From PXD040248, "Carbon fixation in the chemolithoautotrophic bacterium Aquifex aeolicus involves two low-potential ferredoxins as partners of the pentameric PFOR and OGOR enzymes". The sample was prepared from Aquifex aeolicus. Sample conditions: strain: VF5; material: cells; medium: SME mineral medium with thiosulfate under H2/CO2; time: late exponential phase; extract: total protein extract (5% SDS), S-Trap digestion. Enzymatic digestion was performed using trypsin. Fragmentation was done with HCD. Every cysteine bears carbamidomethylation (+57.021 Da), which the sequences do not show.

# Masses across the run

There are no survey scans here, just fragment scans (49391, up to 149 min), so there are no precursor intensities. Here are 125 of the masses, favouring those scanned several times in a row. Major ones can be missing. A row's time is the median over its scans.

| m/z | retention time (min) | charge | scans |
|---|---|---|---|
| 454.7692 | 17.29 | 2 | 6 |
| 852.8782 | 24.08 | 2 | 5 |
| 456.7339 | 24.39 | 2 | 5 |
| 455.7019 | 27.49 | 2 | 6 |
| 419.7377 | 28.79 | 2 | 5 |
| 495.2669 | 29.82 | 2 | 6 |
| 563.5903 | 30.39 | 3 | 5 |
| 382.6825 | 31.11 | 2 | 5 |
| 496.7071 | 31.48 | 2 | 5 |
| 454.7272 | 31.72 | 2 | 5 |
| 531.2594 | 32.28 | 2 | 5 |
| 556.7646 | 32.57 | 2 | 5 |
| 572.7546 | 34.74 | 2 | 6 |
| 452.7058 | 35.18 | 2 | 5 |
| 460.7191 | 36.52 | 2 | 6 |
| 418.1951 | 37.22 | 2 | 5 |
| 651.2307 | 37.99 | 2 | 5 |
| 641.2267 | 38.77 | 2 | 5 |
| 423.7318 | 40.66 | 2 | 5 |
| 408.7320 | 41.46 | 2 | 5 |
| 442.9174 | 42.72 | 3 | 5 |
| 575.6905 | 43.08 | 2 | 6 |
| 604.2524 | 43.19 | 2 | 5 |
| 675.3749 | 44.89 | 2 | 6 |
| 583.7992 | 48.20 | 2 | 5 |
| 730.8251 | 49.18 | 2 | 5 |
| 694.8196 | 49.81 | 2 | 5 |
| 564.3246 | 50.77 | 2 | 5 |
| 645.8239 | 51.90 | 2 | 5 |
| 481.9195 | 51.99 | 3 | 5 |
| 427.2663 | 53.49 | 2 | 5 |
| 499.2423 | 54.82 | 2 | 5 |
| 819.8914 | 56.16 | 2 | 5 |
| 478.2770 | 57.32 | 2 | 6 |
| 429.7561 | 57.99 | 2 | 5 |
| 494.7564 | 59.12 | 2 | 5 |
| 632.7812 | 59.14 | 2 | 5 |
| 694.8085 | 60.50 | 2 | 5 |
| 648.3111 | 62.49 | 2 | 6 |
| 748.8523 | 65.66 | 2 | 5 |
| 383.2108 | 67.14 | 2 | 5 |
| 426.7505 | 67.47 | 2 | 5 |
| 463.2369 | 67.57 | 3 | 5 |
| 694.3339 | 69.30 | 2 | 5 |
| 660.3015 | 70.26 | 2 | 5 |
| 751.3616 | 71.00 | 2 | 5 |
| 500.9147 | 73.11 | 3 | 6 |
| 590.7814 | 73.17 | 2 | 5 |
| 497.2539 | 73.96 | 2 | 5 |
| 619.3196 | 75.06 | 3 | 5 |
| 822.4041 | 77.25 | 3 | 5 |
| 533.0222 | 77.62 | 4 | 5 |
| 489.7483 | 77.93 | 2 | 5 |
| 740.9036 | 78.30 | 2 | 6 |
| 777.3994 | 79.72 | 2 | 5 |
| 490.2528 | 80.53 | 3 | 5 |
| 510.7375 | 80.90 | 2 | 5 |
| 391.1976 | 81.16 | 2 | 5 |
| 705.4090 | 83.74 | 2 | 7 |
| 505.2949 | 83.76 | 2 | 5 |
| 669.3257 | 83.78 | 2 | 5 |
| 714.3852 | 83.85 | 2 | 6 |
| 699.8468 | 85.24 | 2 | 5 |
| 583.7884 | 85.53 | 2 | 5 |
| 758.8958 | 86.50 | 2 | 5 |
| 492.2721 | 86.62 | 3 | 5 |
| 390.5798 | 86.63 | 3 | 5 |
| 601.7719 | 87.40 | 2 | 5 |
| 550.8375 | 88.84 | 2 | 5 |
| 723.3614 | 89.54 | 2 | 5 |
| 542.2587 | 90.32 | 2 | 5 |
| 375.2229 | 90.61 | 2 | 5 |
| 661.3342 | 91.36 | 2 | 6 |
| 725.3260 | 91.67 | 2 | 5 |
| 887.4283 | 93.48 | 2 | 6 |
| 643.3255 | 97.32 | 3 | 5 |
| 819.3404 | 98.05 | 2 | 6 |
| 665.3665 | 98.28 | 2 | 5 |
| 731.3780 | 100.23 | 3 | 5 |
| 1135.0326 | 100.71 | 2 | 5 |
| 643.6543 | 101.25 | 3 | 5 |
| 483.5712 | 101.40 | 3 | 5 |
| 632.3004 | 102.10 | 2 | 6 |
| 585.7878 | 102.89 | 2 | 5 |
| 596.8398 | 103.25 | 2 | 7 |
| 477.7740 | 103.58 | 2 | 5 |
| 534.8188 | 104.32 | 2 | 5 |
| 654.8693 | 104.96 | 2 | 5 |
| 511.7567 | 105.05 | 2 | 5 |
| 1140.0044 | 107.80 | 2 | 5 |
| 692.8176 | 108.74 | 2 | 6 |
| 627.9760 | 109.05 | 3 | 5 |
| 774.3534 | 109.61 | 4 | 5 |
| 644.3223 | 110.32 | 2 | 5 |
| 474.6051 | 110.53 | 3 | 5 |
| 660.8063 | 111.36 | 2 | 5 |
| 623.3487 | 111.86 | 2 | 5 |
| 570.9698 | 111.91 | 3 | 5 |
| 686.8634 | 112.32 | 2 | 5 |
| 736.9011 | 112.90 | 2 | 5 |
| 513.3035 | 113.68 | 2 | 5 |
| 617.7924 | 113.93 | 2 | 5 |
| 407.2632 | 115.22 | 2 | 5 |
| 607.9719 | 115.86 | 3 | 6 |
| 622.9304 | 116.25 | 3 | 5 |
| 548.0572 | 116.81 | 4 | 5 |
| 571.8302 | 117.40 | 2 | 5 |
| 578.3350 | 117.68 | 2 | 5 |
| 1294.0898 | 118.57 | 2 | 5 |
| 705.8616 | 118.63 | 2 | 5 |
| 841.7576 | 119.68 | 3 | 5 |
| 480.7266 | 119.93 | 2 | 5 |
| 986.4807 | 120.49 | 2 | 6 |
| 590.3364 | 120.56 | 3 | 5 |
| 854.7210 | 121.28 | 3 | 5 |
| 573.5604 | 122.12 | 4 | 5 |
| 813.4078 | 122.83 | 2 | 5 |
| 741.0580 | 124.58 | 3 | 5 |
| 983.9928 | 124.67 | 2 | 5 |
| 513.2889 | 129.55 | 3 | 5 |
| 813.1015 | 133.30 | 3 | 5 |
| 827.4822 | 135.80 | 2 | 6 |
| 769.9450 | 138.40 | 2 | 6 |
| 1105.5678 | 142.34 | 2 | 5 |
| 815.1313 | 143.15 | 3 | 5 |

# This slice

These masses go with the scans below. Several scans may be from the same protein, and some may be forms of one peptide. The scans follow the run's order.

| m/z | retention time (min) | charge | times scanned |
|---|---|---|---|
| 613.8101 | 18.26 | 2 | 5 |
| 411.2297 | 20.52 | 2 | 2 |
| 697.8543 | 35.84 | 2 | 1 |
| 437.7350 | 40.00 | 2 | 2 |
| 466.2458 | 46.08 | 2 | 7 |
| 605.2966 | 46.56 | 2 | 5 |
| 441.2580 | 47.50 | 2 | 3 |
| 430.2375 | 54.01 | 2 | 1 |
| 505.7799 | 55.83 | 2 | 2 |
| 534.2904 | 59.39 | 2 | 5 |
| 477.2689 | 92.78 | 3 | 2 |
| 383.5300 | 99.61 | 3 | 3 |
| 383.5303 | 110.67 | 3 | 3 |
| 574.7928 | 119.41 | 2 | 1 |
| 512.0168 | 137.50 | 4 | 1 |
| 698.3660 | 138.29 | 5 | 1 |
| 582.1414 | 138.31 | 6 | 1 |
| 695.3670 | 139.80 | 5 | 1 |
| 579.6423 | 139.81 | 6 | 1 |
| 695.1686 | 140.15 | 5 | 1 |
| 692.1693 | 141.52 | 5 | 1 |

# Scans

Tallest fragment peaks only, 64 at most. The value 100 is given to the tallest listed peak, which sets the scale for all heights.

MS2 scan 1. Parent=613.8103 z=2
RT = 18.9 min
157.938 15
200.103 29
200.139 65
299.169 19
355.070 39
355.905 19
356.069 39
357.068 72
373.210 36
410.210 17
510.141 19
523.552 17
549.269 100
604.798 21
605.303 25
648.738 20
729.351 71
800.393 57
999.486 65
Fragment annotation:
mz,ion
373.210,y3
729.351,y8
800.393,y9
999.486,y11
299.169,b3
410.210,b4-17
200.139,a2
604.798,precursor-18(2+)
605.303,precursor-17(2+)
200.103,int AQ
Candidate: QVAQAGGAGNPEK (0.90)
From: Cytochrome c552 (cycB1, O66981)

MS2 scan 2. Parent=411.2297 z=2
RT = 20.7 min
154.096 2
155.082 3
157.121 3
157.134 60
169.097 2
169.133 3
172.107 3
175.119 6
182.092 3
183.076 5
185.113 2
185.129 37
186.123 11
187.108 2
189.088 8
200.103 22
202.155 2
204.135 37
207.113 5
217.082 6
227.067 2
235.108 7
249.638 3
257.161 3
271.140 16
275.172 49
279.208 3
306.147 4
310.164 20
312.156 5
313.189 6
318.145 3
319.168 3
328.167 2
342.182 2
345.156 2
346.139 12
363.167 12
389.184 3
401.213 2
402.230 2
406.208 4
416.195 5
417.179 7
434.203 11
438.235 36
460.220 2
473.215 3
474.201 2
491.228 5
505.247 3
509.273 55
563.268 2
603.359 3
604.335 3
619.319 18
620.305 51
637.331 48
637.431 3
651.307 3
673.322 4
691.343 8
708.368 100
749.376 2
Fragment annotation:
mz,ion
204.135,y2
275.172,y3
438.235,y4
509.273,y5
637.331,y6
319.168,y6(2+)
708.368,y7
185.129,b2
313.189,b3
186.123,y2-18
187.108,y2-17
257.161,y3-18
620.305,y6-17
691.343,y7-17
157.134,a2
172.107,int AQ-28
200.103,int AQ
207.113,int AY-28
235.108,int AY
271.140,int AQA
306.147,int AYA
363.167,int QAY
434.203,int AQAY
Candidate: IAQAYAGK (0.99)
From: Cytochrome c552 (cycB1, O66981)

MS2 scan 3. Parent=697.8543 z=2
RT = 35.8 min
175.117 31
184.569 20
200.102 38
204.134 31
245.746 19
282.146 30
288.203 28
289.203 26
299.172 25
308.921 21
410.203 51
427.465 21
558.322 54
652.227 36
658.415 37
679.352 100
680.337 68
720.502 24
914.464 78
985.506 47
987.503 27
Fragment annotation:
mz,ion
204.134,y2
558.322,y5
914.464,y10
985.506,y11
282.146,b3
410.203,b4
299.172,int VAQ
Candidate: (pyro)-QVAQAGGAGNPEKGK (0.90)
From: Cytochrome c552 (cycB1, O66981)

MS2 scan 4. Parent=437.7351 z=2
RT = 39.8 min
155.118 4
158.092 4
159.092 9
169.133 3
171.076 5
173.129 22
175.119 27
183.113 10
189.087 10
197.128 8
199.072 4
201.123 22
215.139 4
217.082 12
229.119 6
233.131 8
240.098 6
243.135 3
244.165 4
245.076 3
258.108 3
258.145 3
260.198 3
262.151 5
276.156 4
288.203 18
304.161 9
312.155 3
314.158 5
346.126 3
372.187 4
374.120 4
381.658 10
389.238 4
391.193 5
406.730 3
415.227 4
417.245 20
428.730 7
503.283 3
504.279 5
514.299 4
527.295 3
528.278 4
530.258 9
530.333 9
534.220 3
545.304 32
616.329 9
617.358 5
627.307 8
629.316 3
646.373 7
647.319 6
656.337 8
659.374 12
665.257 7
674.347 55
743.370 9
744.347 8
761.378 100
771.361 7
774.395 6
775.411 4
Fragment annotation:
mz,ion
175.119,y1
288.203,y2
417.245,y3
545.304,y4
674.347,y5
761.378,y6
201.123,b2
158.092,y1-17
527.295,y4-18
528.278,y4-17
656.337,y5-18
743.370,y6-18
744.347,y6-17
372.187,y6-18(2+)
183.113,b2-18
312.155,b3-18
173.129,a2
428.730,precursor-18(2+)
189.087,int SE-28
199.072,int SE-18
215.139,int EL-28
217.082,int SE
240.098,int EQ-18
243.135,int EL
258.108,int EQ
Candidate: LSEQELR (0.99)
From: Cytochrome c552 (cycB1, O66981)

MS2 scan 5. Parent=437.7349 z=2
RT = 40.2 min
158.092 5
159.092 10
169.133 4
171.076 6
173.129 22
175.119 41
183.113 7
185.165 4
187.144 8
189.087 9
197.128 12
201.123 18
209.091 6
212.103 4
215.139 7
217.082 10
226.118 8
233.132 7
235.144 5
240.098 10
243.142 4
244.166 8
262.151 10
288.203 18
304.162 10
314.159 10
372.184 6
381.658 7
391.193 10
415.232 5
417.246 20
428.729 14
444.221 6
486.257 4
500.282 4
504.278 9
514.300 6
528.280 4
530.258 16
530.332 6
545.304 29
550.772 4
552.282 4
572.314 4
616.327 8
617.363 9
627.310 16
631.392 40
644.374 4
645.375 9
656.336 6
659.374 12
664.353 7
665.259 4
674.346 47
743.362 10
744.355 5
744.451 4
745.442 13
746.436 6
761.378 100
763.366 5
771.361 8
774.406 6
The same precursor as scan 4 and at about the same time. Recurring here: that scan's b2, y1, y2, y3, y4, y5 and y6.
Fragment annotation:
mz,ion
175.119,y1
288.203,y2
417.246,y3
545.304,y4
674.346,y5
761.378,y6
201.123,b2
158.092,y1-17
528.280,y4-17
656.336,y5-18
743.362,y6-18
744.355,y6-17
372.184,y6-18(2+)
183.113,b2-18
173.129,a2
428.729,precursor-18(2+)
189.087,int SE-28
217.082,int SE
Candidate: LSEQELR (0.99)
From: Cytochrome c552 (cycB1, O66981)

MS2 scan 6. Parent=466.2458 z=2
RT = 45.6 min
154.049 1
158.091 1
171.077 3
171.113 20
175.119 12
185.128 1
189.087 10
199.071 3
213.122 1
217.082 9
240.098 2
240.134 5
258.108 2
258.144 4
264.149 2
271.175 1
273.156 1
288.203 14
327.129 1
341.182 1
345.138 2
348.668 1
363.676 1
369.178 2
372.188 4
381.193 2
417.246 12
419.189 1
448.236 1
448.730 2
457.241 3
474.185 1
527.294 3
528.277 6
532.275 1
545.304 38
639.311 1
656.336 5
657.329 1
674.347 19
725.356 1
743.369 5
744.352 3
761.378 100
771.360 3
Against scan 4, this peptide measures about 57.02 Da heavier. Recurring here: that scan's y1, y2, y3, y4, y5 and y6. Moved by the same mass: that scan's b2 to 258.144 (b3 here).
Fragment annotation:
mz,ion
175.119,y1
288.203,y2
417.246,y3
545.304,y4
273.156,y4(2+)
674.347,y5
761.378,y6
381.193,y6(2+)
171.113,b2
258.144,b3
158.091,y1-17
271.175,y2-17
527.294,y4-18
528.277,y4-17
264.149,y4-18(2+)
656.336,y5-18
743.369,y6-18
744.352,y6-17
372.188,y6-18(2+)
240.134,b3-18
369.178,b4-18
457.241,precursor-18(2+)
189.087,int SE-28
199.071,int SE-18
217.082,int SE
240.098,int EQ-18
258.108,int EQ
327.129,int SEQ-18
345.138,int SEQ
474.185,int SEQE
Candidate: GLSEQELR (0.99)
From: Cytochrome c552 (cycB1, O66981)

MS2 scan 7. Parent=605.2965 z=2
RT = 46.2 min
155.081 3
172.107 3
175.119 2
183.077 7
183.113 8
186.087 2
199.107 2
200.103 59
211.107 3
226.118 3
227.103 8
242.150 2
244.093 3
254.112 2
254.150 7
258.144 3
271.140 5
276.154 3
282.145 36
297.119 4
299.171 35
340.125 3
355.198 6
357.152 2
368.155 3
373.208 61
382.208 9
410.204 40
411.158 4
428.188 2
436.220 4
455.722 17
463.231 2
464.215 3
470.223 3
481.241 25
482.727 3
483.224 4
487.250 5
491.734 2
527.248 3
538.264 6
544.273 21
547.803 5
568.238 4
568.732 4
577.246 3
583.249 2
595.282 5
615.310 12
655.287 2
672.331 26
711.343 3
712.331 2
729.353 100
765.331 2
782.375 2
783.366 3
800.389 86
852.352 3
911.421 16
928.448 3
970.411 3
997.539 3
Relative to scan 1, the neutral mass is about 17.03 Da lighter. Shared peaks include scan 1's y3, y8 and y9. Moved by the same mass: scan 1's b3 to 282.145.
Fragment annotation:
mz,ion
276.154,y2
373.208,y3
487.250,y4
544.273,y5
615.310,y6
672.331,y7
729.353,y8
800.389,y9
928.448,y10
211.107,b2
282.145,b3
410.204,b4
481.241,b5
538.264,b6
595.282,b7
258.144,y2-18
355.198,y3-18
470.223,y4-17
527.248,y5-17
711.343,y8-18
712.331,y8-17
782.375,y9-18
783.366,y9-17
911.421,y10-17
455.722,y10-18(2+)
491.734,y11-17(2+)
463.231,b5-18
464.215,b5-17
183.113,a2
254.150,a3
382.208,a4
172.107,int AQ-28
186.087,int AGG
199.107,int PE-28
200.103,int AQ
227.103,int PE
271.140,int AQA
299.171,int VAQ
Candidate: (pyro)-QVAQAGGAGNPEK (0.99)
From: Cytochrome c552 (cycB1, O66981)

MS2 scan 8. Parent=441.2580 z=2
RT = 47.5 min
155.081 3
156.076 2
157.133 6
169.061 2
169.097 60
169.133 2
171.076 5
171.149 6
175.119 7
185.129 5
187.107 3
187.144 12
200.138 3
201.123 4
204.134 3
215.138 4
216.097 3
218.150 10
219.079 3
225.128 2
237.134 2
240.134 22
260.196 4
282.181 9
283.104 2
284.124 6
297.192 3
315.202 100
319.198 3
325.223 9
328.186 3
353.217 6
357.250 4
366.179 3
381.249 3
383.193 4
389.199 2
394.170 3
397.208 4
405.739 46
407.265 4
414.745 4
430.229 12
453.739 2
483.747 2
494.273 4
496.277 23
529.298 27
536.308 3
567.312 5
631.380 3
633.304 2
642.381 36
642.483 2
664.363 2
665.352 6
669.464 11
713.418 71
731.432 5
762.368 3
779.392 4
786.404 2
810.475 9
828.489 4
Fragment annotation:
mz,ion
218.150,y2
315.202,y3
430.229,y4
529.298,y5
642.381,y6
713.418,y7
810.475,y8
405.739,y8(2+)
169.097,b2
240.134,b3
353.217,b4
567.312,b6
664.363,b7
200.138,y2-18
201.123,y2-17
297.192,y3-18
325.223,a4
157.133,int AI-28
185.129,int AI
282.181,int PAI
284.124,int DPA
328.186,int IVD
381.249,int PAIV
383.193,int VDPA
496.277,int PAIVD
Candidate: APAIVDPAK (0.99)
From: Cytochrome c552 (cycB1, O66981)

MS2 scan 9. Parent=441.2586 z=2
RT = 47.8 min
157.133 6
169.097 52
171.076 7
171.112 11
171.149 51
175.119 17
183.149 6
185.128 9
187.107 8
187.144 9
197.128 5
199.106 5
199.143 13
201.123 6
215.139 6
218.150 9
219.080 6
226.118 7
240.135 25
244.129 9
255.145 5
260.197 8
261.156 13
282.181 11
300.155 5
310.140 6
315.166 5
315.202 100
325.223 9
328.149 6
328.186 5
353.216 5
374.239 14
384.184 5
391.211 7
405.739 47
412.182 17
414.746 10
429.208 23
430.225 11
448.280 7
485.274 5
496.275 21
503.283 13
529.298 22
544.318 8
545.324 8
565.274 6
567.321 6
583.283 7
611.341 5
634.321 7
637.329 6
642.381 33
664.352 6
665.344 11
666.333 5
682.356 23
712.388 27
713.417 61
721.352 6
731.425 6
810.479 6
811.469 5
Same precursor as scan 8 and at about the same time. The peaks in common include that scan's y2, y3, y4, y5, y6, y7, y8 and y8(2+).
Fragment annotation:
mz,ion
218.150,y2
315.202,y3
430.225,y4
529.298,y5
642.381,y6
713.417,y7
810.479,y8
405.739,y8(2+)
169.097,b2
240.135,b3
353.216,b4
201.123,y2-17
325.223,a4
157.133,int AI-28
185.128,int AI
282.181,int PAI
328.186,int IVD
496.275,int PAIVD
Candidate: APAIVDPAK (0.99)
From: Cytochrome c552 (cycB1, O66981)

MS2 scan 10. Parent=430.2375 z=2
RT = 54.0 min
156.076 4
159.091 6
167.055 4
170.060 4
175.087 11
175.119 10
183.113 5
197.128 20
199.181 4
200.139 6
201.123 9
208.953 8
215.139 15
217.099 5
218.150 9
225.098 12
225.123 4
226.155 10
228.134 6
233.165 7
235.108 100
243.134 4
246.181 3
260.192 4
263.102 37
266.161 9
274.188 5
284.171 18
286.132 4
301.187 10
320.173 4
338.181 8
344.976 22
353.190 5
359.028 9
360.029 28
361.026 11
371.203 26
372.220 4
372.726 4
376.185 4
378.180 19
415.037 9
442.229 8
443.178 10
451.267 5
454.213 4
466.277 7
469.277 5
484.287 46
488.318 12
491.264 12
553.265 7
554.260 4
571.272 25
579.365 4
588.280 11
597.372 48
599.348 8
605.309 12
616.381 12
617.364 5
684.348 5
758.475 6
Fragment annotation:
mz,ion
284.171,y2
371.203,y3
484.287,y4
597.372,y5
372.726,y6(2+)
263.102,b2
376.185,b3
266.161,y2-18
353.190,y3-18
466.277,y4-18
579.365,y5-18
235.108,a2
320.173,int LSH-18
338.181,int LSH
451.267,int ILSH
Candidate: DFILSHK (0.98)
From: a variant or close relative of Cytochrome c552 (cycB1, O66981)

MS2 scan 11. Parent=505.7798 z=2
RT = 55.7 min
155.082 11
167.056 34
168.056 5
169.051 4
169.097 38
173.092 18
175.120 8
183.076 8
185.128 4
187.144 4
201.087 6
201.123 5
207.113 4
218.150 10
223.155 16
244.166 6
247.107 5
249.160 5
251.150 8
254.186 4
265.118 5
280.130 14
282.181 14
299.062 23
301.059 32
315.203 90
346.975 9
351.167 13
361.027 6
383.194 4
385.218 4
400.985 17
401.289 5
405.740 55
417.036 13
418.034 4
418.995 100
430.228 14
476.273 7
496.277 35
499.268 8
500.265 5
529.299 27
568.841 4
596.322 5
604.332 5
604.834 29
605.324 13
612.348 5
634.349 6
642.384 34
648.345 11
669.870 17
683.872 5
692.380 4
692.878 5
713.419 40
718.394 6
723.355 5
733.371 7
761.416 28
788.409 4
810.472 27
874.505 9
Against scan 9, this peptide measures about 129.04 Da heavier. The peaks in common include scan 9's y2, y3, y4, y5, y6, y7, y8 and y8(2+).
Fragment annotation:
mz,ion
218.150,y2
315.203,y3
430.228,y4
529.299,y5
642.384,y6
713.419,y7
810.472,y8
405.740,y8(2+)
201.087,b2
201.123,y2-17
183.076,b2-18
280.130,b3-18
351.167,b4-18
173.092,a2
282.181,int PAI
383.194,int VDPA
496.277,int PAIVD
Candidate: EAPAIVDPAK (0.99)
From: Cytochrome c552 (cycB1, O66981)

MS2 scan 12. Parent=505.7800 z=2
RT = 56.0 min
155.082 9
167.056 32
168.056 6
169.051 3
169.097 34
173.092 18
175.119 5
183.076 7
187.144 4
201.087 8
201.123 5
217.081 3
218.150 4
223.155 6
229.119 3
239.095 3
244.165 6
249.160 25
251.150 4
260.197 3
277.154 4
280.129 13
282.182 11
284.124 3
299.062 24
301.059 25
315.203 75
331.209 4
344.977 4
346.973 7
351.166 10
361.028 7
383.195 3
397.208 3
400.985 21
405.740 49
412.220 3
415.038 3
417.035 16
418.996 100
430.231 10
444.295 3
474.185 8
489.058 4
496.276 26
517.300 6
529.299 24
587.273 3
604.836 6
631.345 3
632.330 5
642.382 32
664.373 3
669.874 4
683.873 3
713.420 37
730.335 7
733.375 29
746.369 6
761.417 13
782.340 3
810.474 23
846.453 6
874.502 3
The same precursor as scan 11 and at about the same time. Recurring here: scan 11's y2, y3, y4, y5, y6, y7, y8 and y8(2+).
Fragment annotation:
mz,ion
218.150,y2
315.203,y3
430.231,y4
529.299,y5
642.382,y6
713.420,y7
810.474,y8
405.740,y8(2+)
201.087,b2
201.123,y2-17
412.220,y4-18
183.076,b2-18
280.129,b3-18
351.166,b4-18
173.092,a2
282.182,int PAI
284.124,int DPA
383.195,int VDPA
496.276,int PAIVD
Candidate: EAPAIVDPAK (0.99)
From: Cytochrome c552 (cycB1, O66981)

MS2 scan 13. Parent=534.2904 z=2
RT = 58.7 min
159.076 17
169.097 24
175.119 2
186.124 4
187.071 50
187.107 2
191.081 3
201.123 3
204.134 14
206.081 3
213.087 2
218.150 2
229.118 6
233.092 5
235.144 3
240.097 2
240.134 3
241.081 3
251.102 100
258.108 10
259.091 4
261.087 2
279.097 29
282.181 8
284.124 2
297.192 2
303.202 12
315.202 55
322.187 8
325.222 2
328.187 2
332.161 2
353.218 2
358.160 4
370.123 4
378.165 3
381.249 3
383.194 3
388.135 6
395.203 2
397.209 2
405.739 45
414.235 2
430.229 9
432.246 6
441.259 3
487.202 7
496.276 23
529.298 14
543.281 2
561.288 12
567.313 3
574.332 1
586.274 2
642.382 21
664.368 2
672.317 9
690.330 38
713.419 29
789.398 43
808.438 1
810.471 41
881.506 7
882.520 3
Against scan 12, the neutral mass is about 57.02 Da heavier. Shared peaks include that scan's y2, y3, y4, y5, y6, y7, y8 and y8(2+). Moved by the same mass: scan 12's b2 to 258.108 (b3 here).
Fragment annotation:
mz,ion
218.150,y2
315.202,y3
430.229,y4
529.298,y5
642.382,y6
713.419,y7
810.471,y8
405.739,y8(2+)
881.506,y9
441.259,y9(2+)
187.071,b2
258.108,b3
201.123,y2-17
297.192,y3-18
240.097,b3-18
159.076,a2
169.097,int AP
213.087,int DP
240.134,int APA
282.181,int PAI
284.124,int DPA
328.187,int IVD
353.218,int APAI
381.249,int PAIV
383.194,int VDPA
496.276,int PAIVD
Candidate: GEAPAIVDPAK (0.99)
From: Cytochrome c552 (cycB1, O66981)
Likely co-fragmented peptide: DYVEEEVGK, charge 2, m/z 534.25; its peaks: y2 204.134, b2 279.097, y3 303.202, b3 378.165, y4 432.246, y5 561.288, y6 690.330, y7 789.398

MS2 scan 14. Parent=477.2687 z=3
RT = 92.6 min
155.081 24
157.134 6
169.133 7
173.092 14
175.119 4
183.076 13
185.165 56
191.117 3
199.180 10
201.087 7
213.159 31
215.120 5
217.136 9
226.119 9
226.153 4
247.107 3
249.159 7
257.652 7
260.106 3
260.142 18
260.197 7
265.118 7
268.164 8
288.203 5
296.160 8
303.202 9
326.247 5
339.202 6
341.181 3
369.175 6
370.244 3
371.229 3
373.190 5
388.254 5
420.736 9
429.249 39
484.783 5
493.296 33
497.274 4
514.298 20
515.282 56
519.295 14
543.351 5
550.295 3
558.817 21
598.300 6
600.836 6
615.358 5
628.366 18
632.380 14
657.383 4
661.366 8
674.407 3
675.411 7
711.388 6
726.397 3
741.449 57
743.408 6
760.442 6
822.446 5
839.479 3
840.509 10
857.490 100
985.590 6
Fragment annotation:
mz,ion
260.197,y2
388.254,y3
519.295,y4
632.380,y5
760.442,y6
857.490,y7
429.249,y7(2+)
985.590,y8
493.296,y8(2+)
558.817,y9(2+)
615.358,y10(2+)
201.087,b2
370.244,y3-18
371.229,y3-17
743.408,y6-17
420.736,y7-17(2+)
484.783,y8-17(2+)
183.076,b2-18
296.160,b3-18
173.092,a2
339.202,int PQL
373.190,int QLM
598.300,int PQLMQ
711.388,int PQLMQL
Candidate: EAIMKPQLMQLK (0.99)
From: Cytochrome c552 (cycB1, O66981)
Likely co-fragmented peptide: IVIIPDGVK, charge 2, m/z 477.31; its peaks: b2 213.159, y3 303.202, y5 515.282, y6 628.366, y7 741.449

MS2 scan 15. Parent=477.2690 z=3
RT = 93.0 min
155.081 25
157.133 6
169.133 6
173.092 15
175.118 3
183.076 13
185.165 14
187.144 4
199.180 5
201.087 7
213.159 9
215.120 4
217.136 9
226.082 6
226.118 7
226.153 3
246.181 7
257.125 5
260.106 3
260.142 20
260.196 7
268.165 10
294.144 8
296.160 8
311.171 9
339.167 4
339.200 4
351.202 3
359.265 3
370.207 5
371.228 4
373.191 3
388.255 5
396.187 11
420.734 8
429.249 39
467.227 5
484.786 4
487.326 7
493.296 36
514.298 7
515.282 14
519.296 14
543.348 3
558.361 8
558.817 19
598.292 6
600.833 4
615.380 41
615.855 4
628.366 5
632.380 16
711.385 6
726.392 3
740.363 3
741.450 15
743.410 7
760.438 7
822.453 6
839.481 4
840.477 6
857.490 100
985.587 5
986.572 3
Same precursor as scan 14 and at about the same time. Recurring here: that scan's y4, y5, y6, y7, y7(2+), y8, y8(2+) and y9(2+).
Fragment annotation:
mz,ion
260.196,y2
388.255,y3
519.296,y4
632.380,y5
760.438,y6
857.490,y7
429.249,y7(2+)
985.587,y8
493.296,y8(2+)
558.817,y9(2+)
201.087,b2
371.228,y3-17
743.410,y6-17
420.734,y7-17(2+)
484.786,y8-17(2+)
183.076,b2-18
296.160,b3-18
173.092,a2
226.118,int PQ
226.153,int KP
260.106,int MQ
260.142,int MK
339.200,int PQL
373.191,int QLM
711.385,int PQLMQL
Candidate: EAIMKPQLMQLK (0.99)
From: Cytochrome c552 (cycB1, O66981)

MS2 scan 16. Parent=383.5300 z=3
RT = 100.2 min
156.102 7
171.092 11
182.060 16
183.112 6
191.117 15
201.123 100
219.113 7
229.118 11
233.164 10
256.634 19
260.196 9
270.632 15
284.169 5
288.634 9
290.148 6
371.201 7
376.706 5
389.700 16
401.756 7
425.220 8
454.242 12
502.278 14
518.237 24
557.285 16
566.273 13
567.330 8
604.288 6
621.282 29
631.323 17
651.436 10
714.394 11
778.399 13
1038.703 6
Fragment annotation:
mz,ion
284.169,y2
371.201,y3
518.237,y4
631.323,y5
778.399,y6
389.700,y6(2+)
425.220,y7(2+)
229.118,b2
454.242,y4-64
714.394,y6-64
201.123,a2
191.117,int AF-28
219.113,int AF
290.148,int AAF
Candidate: DLAAFIM(ox)SHK (0.99)
From: Cytochrome c552 (cycB1, O66981)

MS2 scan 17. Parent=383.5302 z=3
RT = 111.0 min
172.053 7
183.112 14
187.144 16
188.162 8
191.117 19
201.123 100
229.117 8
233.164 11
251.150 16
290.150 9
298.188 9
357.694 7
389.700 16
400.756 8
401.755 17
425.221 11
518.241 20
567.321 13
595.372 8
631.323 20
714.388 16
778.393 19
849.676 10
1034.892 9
Same precursor as scan 16, but 11 min later. Recurring here: scan 16's b2, y4, y5, y6(2+) and y7(2+).
Fragment annotation:
mz,ion
518.241,y4
631.323,y5
389.700,y6(2+)
425.221,y7(2+)
229.117,b2
778.393,b7
714.388,b7-64
201.123,a2
290.150,int AAF
Candidate: DLAAFIM(ox)SHK (0.99)
From: Cytochrome c552 (cycB1, O66981)

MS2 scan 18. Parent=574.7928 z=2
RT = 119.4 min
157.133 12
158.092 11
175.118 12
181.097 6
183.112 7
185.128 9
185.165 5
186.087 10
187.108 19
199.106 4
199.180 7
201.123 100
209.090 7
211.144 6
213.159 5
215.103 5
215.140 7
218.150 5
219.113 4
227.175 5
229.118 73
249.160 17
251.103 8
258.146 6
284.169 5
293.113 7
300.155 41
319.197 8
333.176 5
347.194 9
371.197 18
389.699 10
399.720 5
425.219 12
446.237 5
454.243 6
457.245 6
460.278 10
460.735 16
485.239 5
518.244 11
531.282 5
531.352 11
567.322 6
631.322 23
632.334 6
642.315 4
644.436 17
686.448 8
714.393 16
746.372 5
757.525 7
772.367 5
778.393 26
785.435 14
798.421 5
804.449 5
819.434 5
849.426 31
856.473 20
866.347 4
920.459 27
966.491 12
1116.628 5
Same neutral mass as scan 17, in a different charge state, but 8 min later. Recurring here: scan 17's b2, b7, y4, y5, y6(2+) and y7(2+).
Fragment annotation:
mz,ion
284.169,y2
518.244,y4
631.322,y5
389.699,y6(2+)
849.426,y7
425.219,y7(2+)
920.459,y8
460.735,y8(2+)
229.118,b2
300.155,b3
371.197,b4
778.393,b7
454.243,y4-64
567.322,y5-64
714.393,y6-64
785.435,y7-64
856.473,y8-64
201.123,a2
157.133,int LA-28
185.128,int LA
219.113,int AF
Candidate: DLAAFIM(ox)SHK (0.99)
From: Cytochrome c552 (cycB1, O66981)

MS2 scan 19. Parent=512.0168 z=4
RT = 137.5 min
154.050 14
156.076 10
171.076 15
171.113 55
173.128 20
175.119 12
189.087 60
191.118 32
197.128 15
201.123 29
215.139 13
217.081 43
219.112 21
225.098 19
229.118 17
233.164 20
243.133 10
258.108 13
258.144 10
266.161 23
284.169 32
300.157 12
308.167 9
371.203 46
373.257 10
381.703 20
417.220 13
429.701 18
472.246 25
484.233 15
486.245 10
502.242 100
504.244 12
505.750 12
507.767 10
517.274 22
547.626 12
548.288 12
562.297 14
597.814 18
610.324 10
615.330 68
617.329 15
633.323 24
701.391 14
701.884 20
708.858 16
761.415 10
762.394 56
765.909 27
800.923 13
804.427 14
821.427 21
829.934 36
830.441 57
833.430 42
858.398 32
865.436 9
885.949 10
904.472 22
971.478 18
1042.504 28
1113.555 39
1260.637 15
Compared with scan 6, this peptide measures about 1113.56 Da heavier. The peaks in common include scan 6's b2 and b3. Moved by the same mass, divided by the ion's charge: scan 6's y4(2+) to 829.934 (y14(2+) here).
Fragment annotation:
mz,ion
284.169,y2
371.203,y3
502.242,y4
615.330,y5
308.167,y5(2+)
762.394,y6
381.703,y6(2+)
833.430,y7
417.220,y7(2+)
904.472,y8
701.391,y12(2+)
765.909,y13(2+)
829.934,y14(2+)
171.113,b2
258.144,b3
266.161,y2-18
484.233,y4-18
821.427,y14-17(2+)
885.949,y15-17(2+)
505.750,b9-18(2+)
562.297,b10-18(2+)
597.814,b11-18(2+)
633.323,b12-18(2+)
507.767,precursor-17(4+)
173.128,int LS-28
189.087,int SE-28
191.118,int AF-28
201.123,int LS
215.139,int EL-28
217.081,int SE
219.112,int AF
225.098,int SH
229.118,int DL
243.133,int EL
258.108,int EQ
300.157,int DLA
830.441,y14(2+) M+1
Candidate: GLSEQELRDLAAFIMSHK (0.99)
From: Cytochrome c552 (cycB1, O66981)

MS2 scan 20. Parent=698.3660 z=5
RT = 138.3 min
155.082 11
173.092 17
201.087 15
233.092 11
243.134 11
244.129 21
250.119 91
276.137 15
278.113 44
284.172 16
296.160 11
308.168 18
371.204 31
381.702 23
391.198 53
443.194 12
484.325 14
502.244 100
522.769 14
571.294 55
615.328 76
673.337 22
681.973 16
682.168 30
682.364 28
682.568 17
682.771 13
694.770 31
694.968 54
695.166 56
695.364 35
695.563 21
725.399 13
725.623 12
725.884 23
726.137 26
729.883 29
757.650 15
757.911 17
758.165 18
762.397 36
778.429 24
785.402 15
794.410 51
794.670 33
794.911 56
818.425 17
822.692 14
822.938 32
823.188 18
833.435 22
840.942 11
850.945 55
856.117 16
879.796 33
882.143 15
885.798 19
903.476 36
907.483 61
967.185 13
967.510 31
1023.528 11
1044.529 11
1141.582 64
Compared with scan 19, the neutral mass is about 1442.76 Da heavier. Shared peaks include scan 19's y2, y3, y4, y5, y5(2+), y6, y6(2+) and y7.
Fragment annotation:
mz,ion
284.172,y2
371.204,y3
502.244,y4
615.328,y5
308.168,y5(2+)
762.397,y6
381.702,y6(2+)
833.435,y7
967.185,y25(3+)
201.087,b2
885.798,b23(3+)
296.160,b3-18
443.194,b4-18
571.294,b5-18
173.092,a2
694.770,precursor-18(5+)
694.968,precursor-17(5+)
695.166,precursor-17(5+) M+1
695.364,precursor-17(5+) M+2
695.563,precursor-17(5+) M+3
Candidate: EAIM(ox)KPQLM(ox)QLKGLSEQELRDLAAFIMSHK (0.90)
From: Cytochrome c552 (cycB1, O66981)
Likely co-fragmented peptide: NYLLELGFPHEYMPVLR, charge 3, m/z 697.70; its peaks: b2 278.113, b3 391.198, y4 484.325, y6 778.429, y8 1044.529, y9 1141.582

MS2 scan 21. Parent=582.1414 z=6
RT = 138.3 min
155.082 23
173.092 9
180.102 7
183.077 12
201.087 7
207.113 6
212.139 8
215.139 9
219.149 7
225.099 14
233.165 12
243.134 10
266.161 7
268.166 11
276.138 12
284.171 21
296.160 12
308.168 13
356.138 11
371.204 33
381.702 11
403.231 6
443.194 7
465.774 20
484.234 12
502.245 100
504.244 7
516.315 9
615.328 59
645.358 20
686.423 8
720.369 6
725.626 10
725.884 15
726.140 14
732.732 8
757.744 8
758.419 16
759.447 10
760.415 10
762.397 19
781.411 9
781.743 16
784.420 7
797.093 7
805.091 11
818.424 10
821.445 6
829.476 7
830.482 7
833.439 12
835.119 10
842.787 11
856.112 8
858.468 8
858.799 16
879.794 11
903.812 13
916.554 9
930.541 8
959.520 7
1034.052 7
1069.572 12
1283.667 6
Same neutral mass as scan 20, in a different charge state and at about the same time. The peaks in common include that scan's y2, y3, y4, y5, y5(2+), y6, y6(2+) and y7.
Fragment annotation:
mz,ion
284.171,y2
371.204,y3
502.245,y4
615.328,y5
308.168,y5(2+)
762.397,y6
381.702,y6(2+)
833.439,y7
201.087,b2
266.161,y2-18
484.234,y4-18
183.077,b2-18
296.160,b3-18
443.194,b4-18
1283.667,b22-18(2+)
173.092,a2
356.138,int MSH
403.231,int LAAF
Candidate: EAIM(ox)KPQLM(ox)QLKGLSEQELRDLAAFIMSHK (0.60)
From: Cytochrome c552 (cycB1, O66981), if the peptide is right

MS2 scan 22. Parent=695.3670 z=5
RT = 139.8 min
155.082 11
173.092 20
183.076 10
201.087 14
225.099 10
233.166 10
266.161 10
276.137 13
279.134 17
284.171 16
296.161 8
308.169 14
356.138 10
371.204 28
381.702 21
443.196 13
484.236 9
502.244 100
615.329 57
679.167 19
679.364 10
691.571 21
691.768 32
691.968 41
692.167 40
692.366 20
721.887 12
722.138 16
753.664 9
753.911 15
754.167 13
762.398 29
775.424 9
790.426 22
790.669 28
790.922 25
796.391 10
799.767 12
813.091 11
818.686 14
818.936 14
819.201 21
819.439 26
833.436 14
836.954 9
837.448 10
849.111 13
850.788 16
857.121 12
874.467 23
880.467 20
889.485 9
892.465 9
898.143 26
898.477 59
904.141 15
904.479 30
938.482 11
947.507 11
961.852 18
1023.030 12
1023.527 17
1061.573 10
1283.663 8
Fragment annotation:
mz,ion
284.171,y2
371.204,y3
502.244,y4
615.329,y5
308.169,y5(2+)
762.398,y6
381.702,y6(2+)
833.436,y7
904.479,y8
1023.030,y18(2+)
201.087,b2
857.121,b22(3+)
266.161,y2-18
484.236,y4-18
183.076,b2-18
296.161,b3-18
443.196,b4-18
173.092,a2
691.768,precursor-18(5+)
691.968,precursor-17(5+)
225.099,int SH
276.137,int M(ox)K
356.138,int MSH
692.167,precursor-17(5+) M+1
692.366,precursor-17(5+) M+2
1023.527,y18(2+) M+1
Candidate: EAIM(ox)KPQLMQ(deam)LKGLSEQELRDLAAFIMSHK (0.45) / EAIMKPQLM(ox)QLKGLSEQ(deam)ELRDLAAFIMSHK (0.15) / EAIMKPQLM(ox)QLKGLSEQELRDLAAFIMSHK with an M+1 precursor (0.10) / EAIMKPQLM(ox)Q(deam)LKGLSEQELRDLAAFIMSHK (0.05)
From: Cytochrome c552 (cycB1, O66981), if the peptide is right

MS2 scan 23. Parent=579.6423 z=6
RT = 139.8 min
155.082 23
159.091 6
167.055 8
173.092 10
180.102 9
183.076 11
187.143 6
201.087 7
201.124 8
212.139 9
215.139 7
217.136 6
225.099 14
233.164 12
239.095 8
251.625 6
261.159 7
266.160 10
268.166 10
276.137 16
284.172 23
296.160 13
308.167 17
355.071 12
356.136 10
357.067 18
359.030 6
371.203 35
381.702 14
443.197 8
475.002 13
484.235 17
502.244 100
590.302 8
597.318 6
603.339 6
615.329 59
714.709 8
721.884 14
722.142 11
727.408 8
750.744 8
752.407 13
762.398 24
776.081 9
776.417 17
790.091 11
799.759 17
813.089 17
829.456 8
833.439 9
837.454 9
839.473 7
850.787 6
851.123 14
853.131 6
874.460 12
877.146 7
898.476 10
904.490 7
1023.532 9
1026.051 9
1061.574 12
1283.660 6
Fragment annotation:
mz,ion
284.172,y2
371.203,y3
502.244,y4
251.625,y4(2+)
615.329,y5
308.167,y5(2+)
762.398,y6
381.702,y6(2+)
833.439,y7
201.087,b2
266.160,y2-18
484.235,y4-18
597.318,y5-18
183.076,b2-18
296.160,b3-18
443.197,b4-18
898.476,b16-18(2+)
173.092,a2
201.124,int LS
225.099,int SH
233.164,int FI-28
261.159,int FI
276.137,int M(ox)K
356.136,int MSH
Candidate: EAIM(ox)KPQLMQLKGLSEQELRDLAAFIMSHK with an M+1 precursor (0.40) / EAIMKPQLM(ox)QLKGLSEQELRDLAAFIMSHK with an M+1 precursor (0.15)
These differ only in where the modification sits.
From: Cytochrome c552 (cycB1, O66981), if the peptide is right

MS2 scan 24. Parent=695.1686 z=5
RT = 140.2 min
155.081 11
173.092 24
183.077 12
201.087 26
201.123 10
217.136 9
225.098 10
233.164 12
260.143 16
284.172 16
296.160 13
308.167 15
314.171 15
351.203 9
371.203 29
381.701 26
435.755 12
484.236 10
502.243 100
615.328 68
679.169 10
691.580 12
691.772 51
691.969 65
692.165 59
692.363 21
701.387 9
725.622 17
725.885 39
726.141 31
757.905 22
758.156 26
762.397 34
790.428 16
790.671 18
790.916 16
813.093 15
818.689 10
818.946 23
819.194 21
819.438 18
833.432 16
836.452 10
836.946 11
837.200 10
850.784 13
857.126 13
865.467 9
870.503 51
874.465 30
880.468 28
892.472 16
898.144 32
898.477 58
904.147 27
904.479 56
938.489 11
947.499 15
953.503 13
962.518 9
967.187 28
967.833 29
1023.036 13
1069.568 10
Compared with scan 20, the neutral mass is about 15.99 Da lighter. Recurring here: scan 20's y2, y3, y4, y5, y5(2+), y6, y6(2+) and y7. Shifted by that mass, divided by the ion's charge: scan 20's b23(3+) to 880.468.
Fragment annotation:
mz,ion
284.172,y2
371.203,y3
502.243,y4
615.328,y5
308.167,y5(2+)
762.397,y6
381.701,y6(2+)
833.432,y7
701.387,y12(2+)
1023.036,y18(2+)
201.087,b2
314.171,b3
880.468,b23(3+)
904.147,b24(3+)
484.236,y4-18
183.077,b2-18
296.160,b3-18
898.477,b16-18(2+)
173.092,a2
201.123,int LS
225.098,int SH
260.143,int MK
904.479,b24(3+) M+1
Candidate: EAIMKPQLM(ox)QLKGLSEQELRDLAAFIMSHK (0.75) / EAIM(ox)KPQLMQLKGLSEQELRDLAAFIMSHK (0.15)
These differ only in where the modification sits.
From: Cytochrome c552 (cycB1, O66981)

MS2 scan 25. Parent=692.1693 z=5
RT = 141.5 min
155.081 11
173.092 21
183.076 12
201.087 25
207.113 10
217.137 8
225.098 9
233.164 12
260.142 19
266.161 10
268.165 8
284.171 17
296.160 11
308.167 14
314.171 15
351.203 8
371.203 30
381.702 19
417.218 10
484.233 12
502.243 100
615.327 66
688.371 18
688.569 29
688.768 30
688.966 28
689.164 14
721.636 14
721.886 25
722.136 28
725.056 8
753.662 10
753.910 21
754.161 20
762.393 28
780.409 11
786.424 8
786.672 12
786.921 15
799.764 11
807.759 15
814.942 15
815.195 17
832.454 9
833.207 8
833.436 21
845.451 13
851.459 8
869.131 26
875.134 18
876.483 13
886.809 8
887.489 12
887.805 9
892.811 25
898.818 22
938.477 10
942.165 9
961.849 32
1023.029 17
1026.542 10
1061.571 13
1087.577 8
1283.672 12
Fragment annotation:
mz,ion
284.171,y2
371.203,y3
502.243,y4
615.327,y5
308.167,y5(2+)
762.393,y6
381.702,y6(2+)
833.436,y7
417.218,y7(2+)
1023.029,y18(2+)
725.056,y19(3+)
886.809,y23(3+)
961.849,y25(3+)
201.087,b2
314.171,b3
1283.672,b11
851.459,b22(3+)
875.134,b23(3+)
898.818,b24(3+)
266.161,y2-18
484.233,y4-18
183.076,b2-18
296.160,b3-18
780.409,b7-18
173.092,a2
688.371,precursor-18(5+)
688.569,precursor-17(5+)
225.098,int SH
260.142,int MK
688.768,precursor-17(5+) M+1
688.966,precursor-17(5+) M+2
689.164,precursor-17(5+) M+3
Candidate: EAIMKPQLMQLKGLSEQELRDLAAFIMSHK with an M+1 precursor (0.85)
From: Cytochrome c552 (cycB1, O66981)

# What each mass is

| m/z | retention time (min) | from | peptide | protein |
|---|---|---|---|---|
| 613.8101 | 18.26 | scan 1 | QVAQAGGAGNPEK | cycB1 |
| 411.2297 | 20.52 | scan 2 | IAQAYAGK | cycB1 |
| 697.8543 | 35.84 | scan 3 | (pyro)-QVAQAGGAGNPEKGK | cycB1 |
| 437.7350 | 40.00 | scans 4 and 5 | LSEQELR | cycB1 |
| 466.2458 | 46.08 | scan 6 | GLSEQELR | cycB1 |
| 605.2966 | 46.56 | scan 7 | (pyro)-QVAQAGGAGNPEK | cycB1 |
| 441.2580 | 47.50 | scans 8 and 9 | APAIVDPAK | cycB1 |
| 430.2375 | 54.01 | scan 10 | DFILSHK | a variant or close relative of cycB1 |
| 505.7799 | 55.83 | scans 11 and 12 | EAPAIVDPAK | cycB1 |
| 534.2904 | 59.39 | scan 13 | GEAPAIVDPAK | cycB1 |
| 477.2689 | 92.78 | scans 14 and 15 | EAIMKPQLMQLK | cycB1 |
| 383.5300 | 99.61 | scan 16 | DLAAFIM(ox)SHK | cycB1 |
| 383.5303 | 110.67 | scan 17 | DLAAFIM(ox)SHK | cycB1 |
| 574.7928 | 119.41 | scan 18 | DLAAFIM(ox)SHK | cycB1 |
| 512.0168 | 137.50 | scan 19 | GLSEQELRDLAAFIMSHK | cycB1 |
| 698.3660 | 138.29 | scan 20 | EAIM(ox)KPQLM(ox)QLKGLSEQELRDLAAFIMSHK | cycB1 |
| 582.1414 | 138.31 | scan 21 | EAIM(ox)KPQLM(ox)QLKGLSEQELRDLAAFIMSHK (uncertain) | cycB1, if the peptide is right |
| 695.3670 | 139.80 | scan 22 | EAIM(ox)KPQLMQ(deam)LKGLSEQELRDLAAFIMSHK (only a guess) | cycB1, if the peptide is right |
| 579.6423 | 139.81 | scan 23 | EAIM(ox)KPQLMQLKGLSEQELRDLAAFIMSHK with an M+1 precursor (only a guess) | cycB1, if the peptide is right |
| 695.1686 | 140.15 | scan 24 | EAIMKPQLM(ox)QLKGLSEQELRDLAAFIMSHK (site uncertain) | cycB1 |
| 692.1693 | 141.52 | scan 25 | EAIMKPQLMQLKGLSEQELRDLAAFIMSHK with an M+1 precursor | cycB1 |

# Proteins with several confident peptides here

- Scans 1, 2, 3, 4, 5, 6, 7, 8, 9, 10, 11, 12, 13, 14, 15, 16, 17, 18, 19, 20, 24 and 25: 13 peptides of Cytochrome c552 (cycB1, O66981) or of its close relatives. Scans 21, 22 and 23 may belong here too.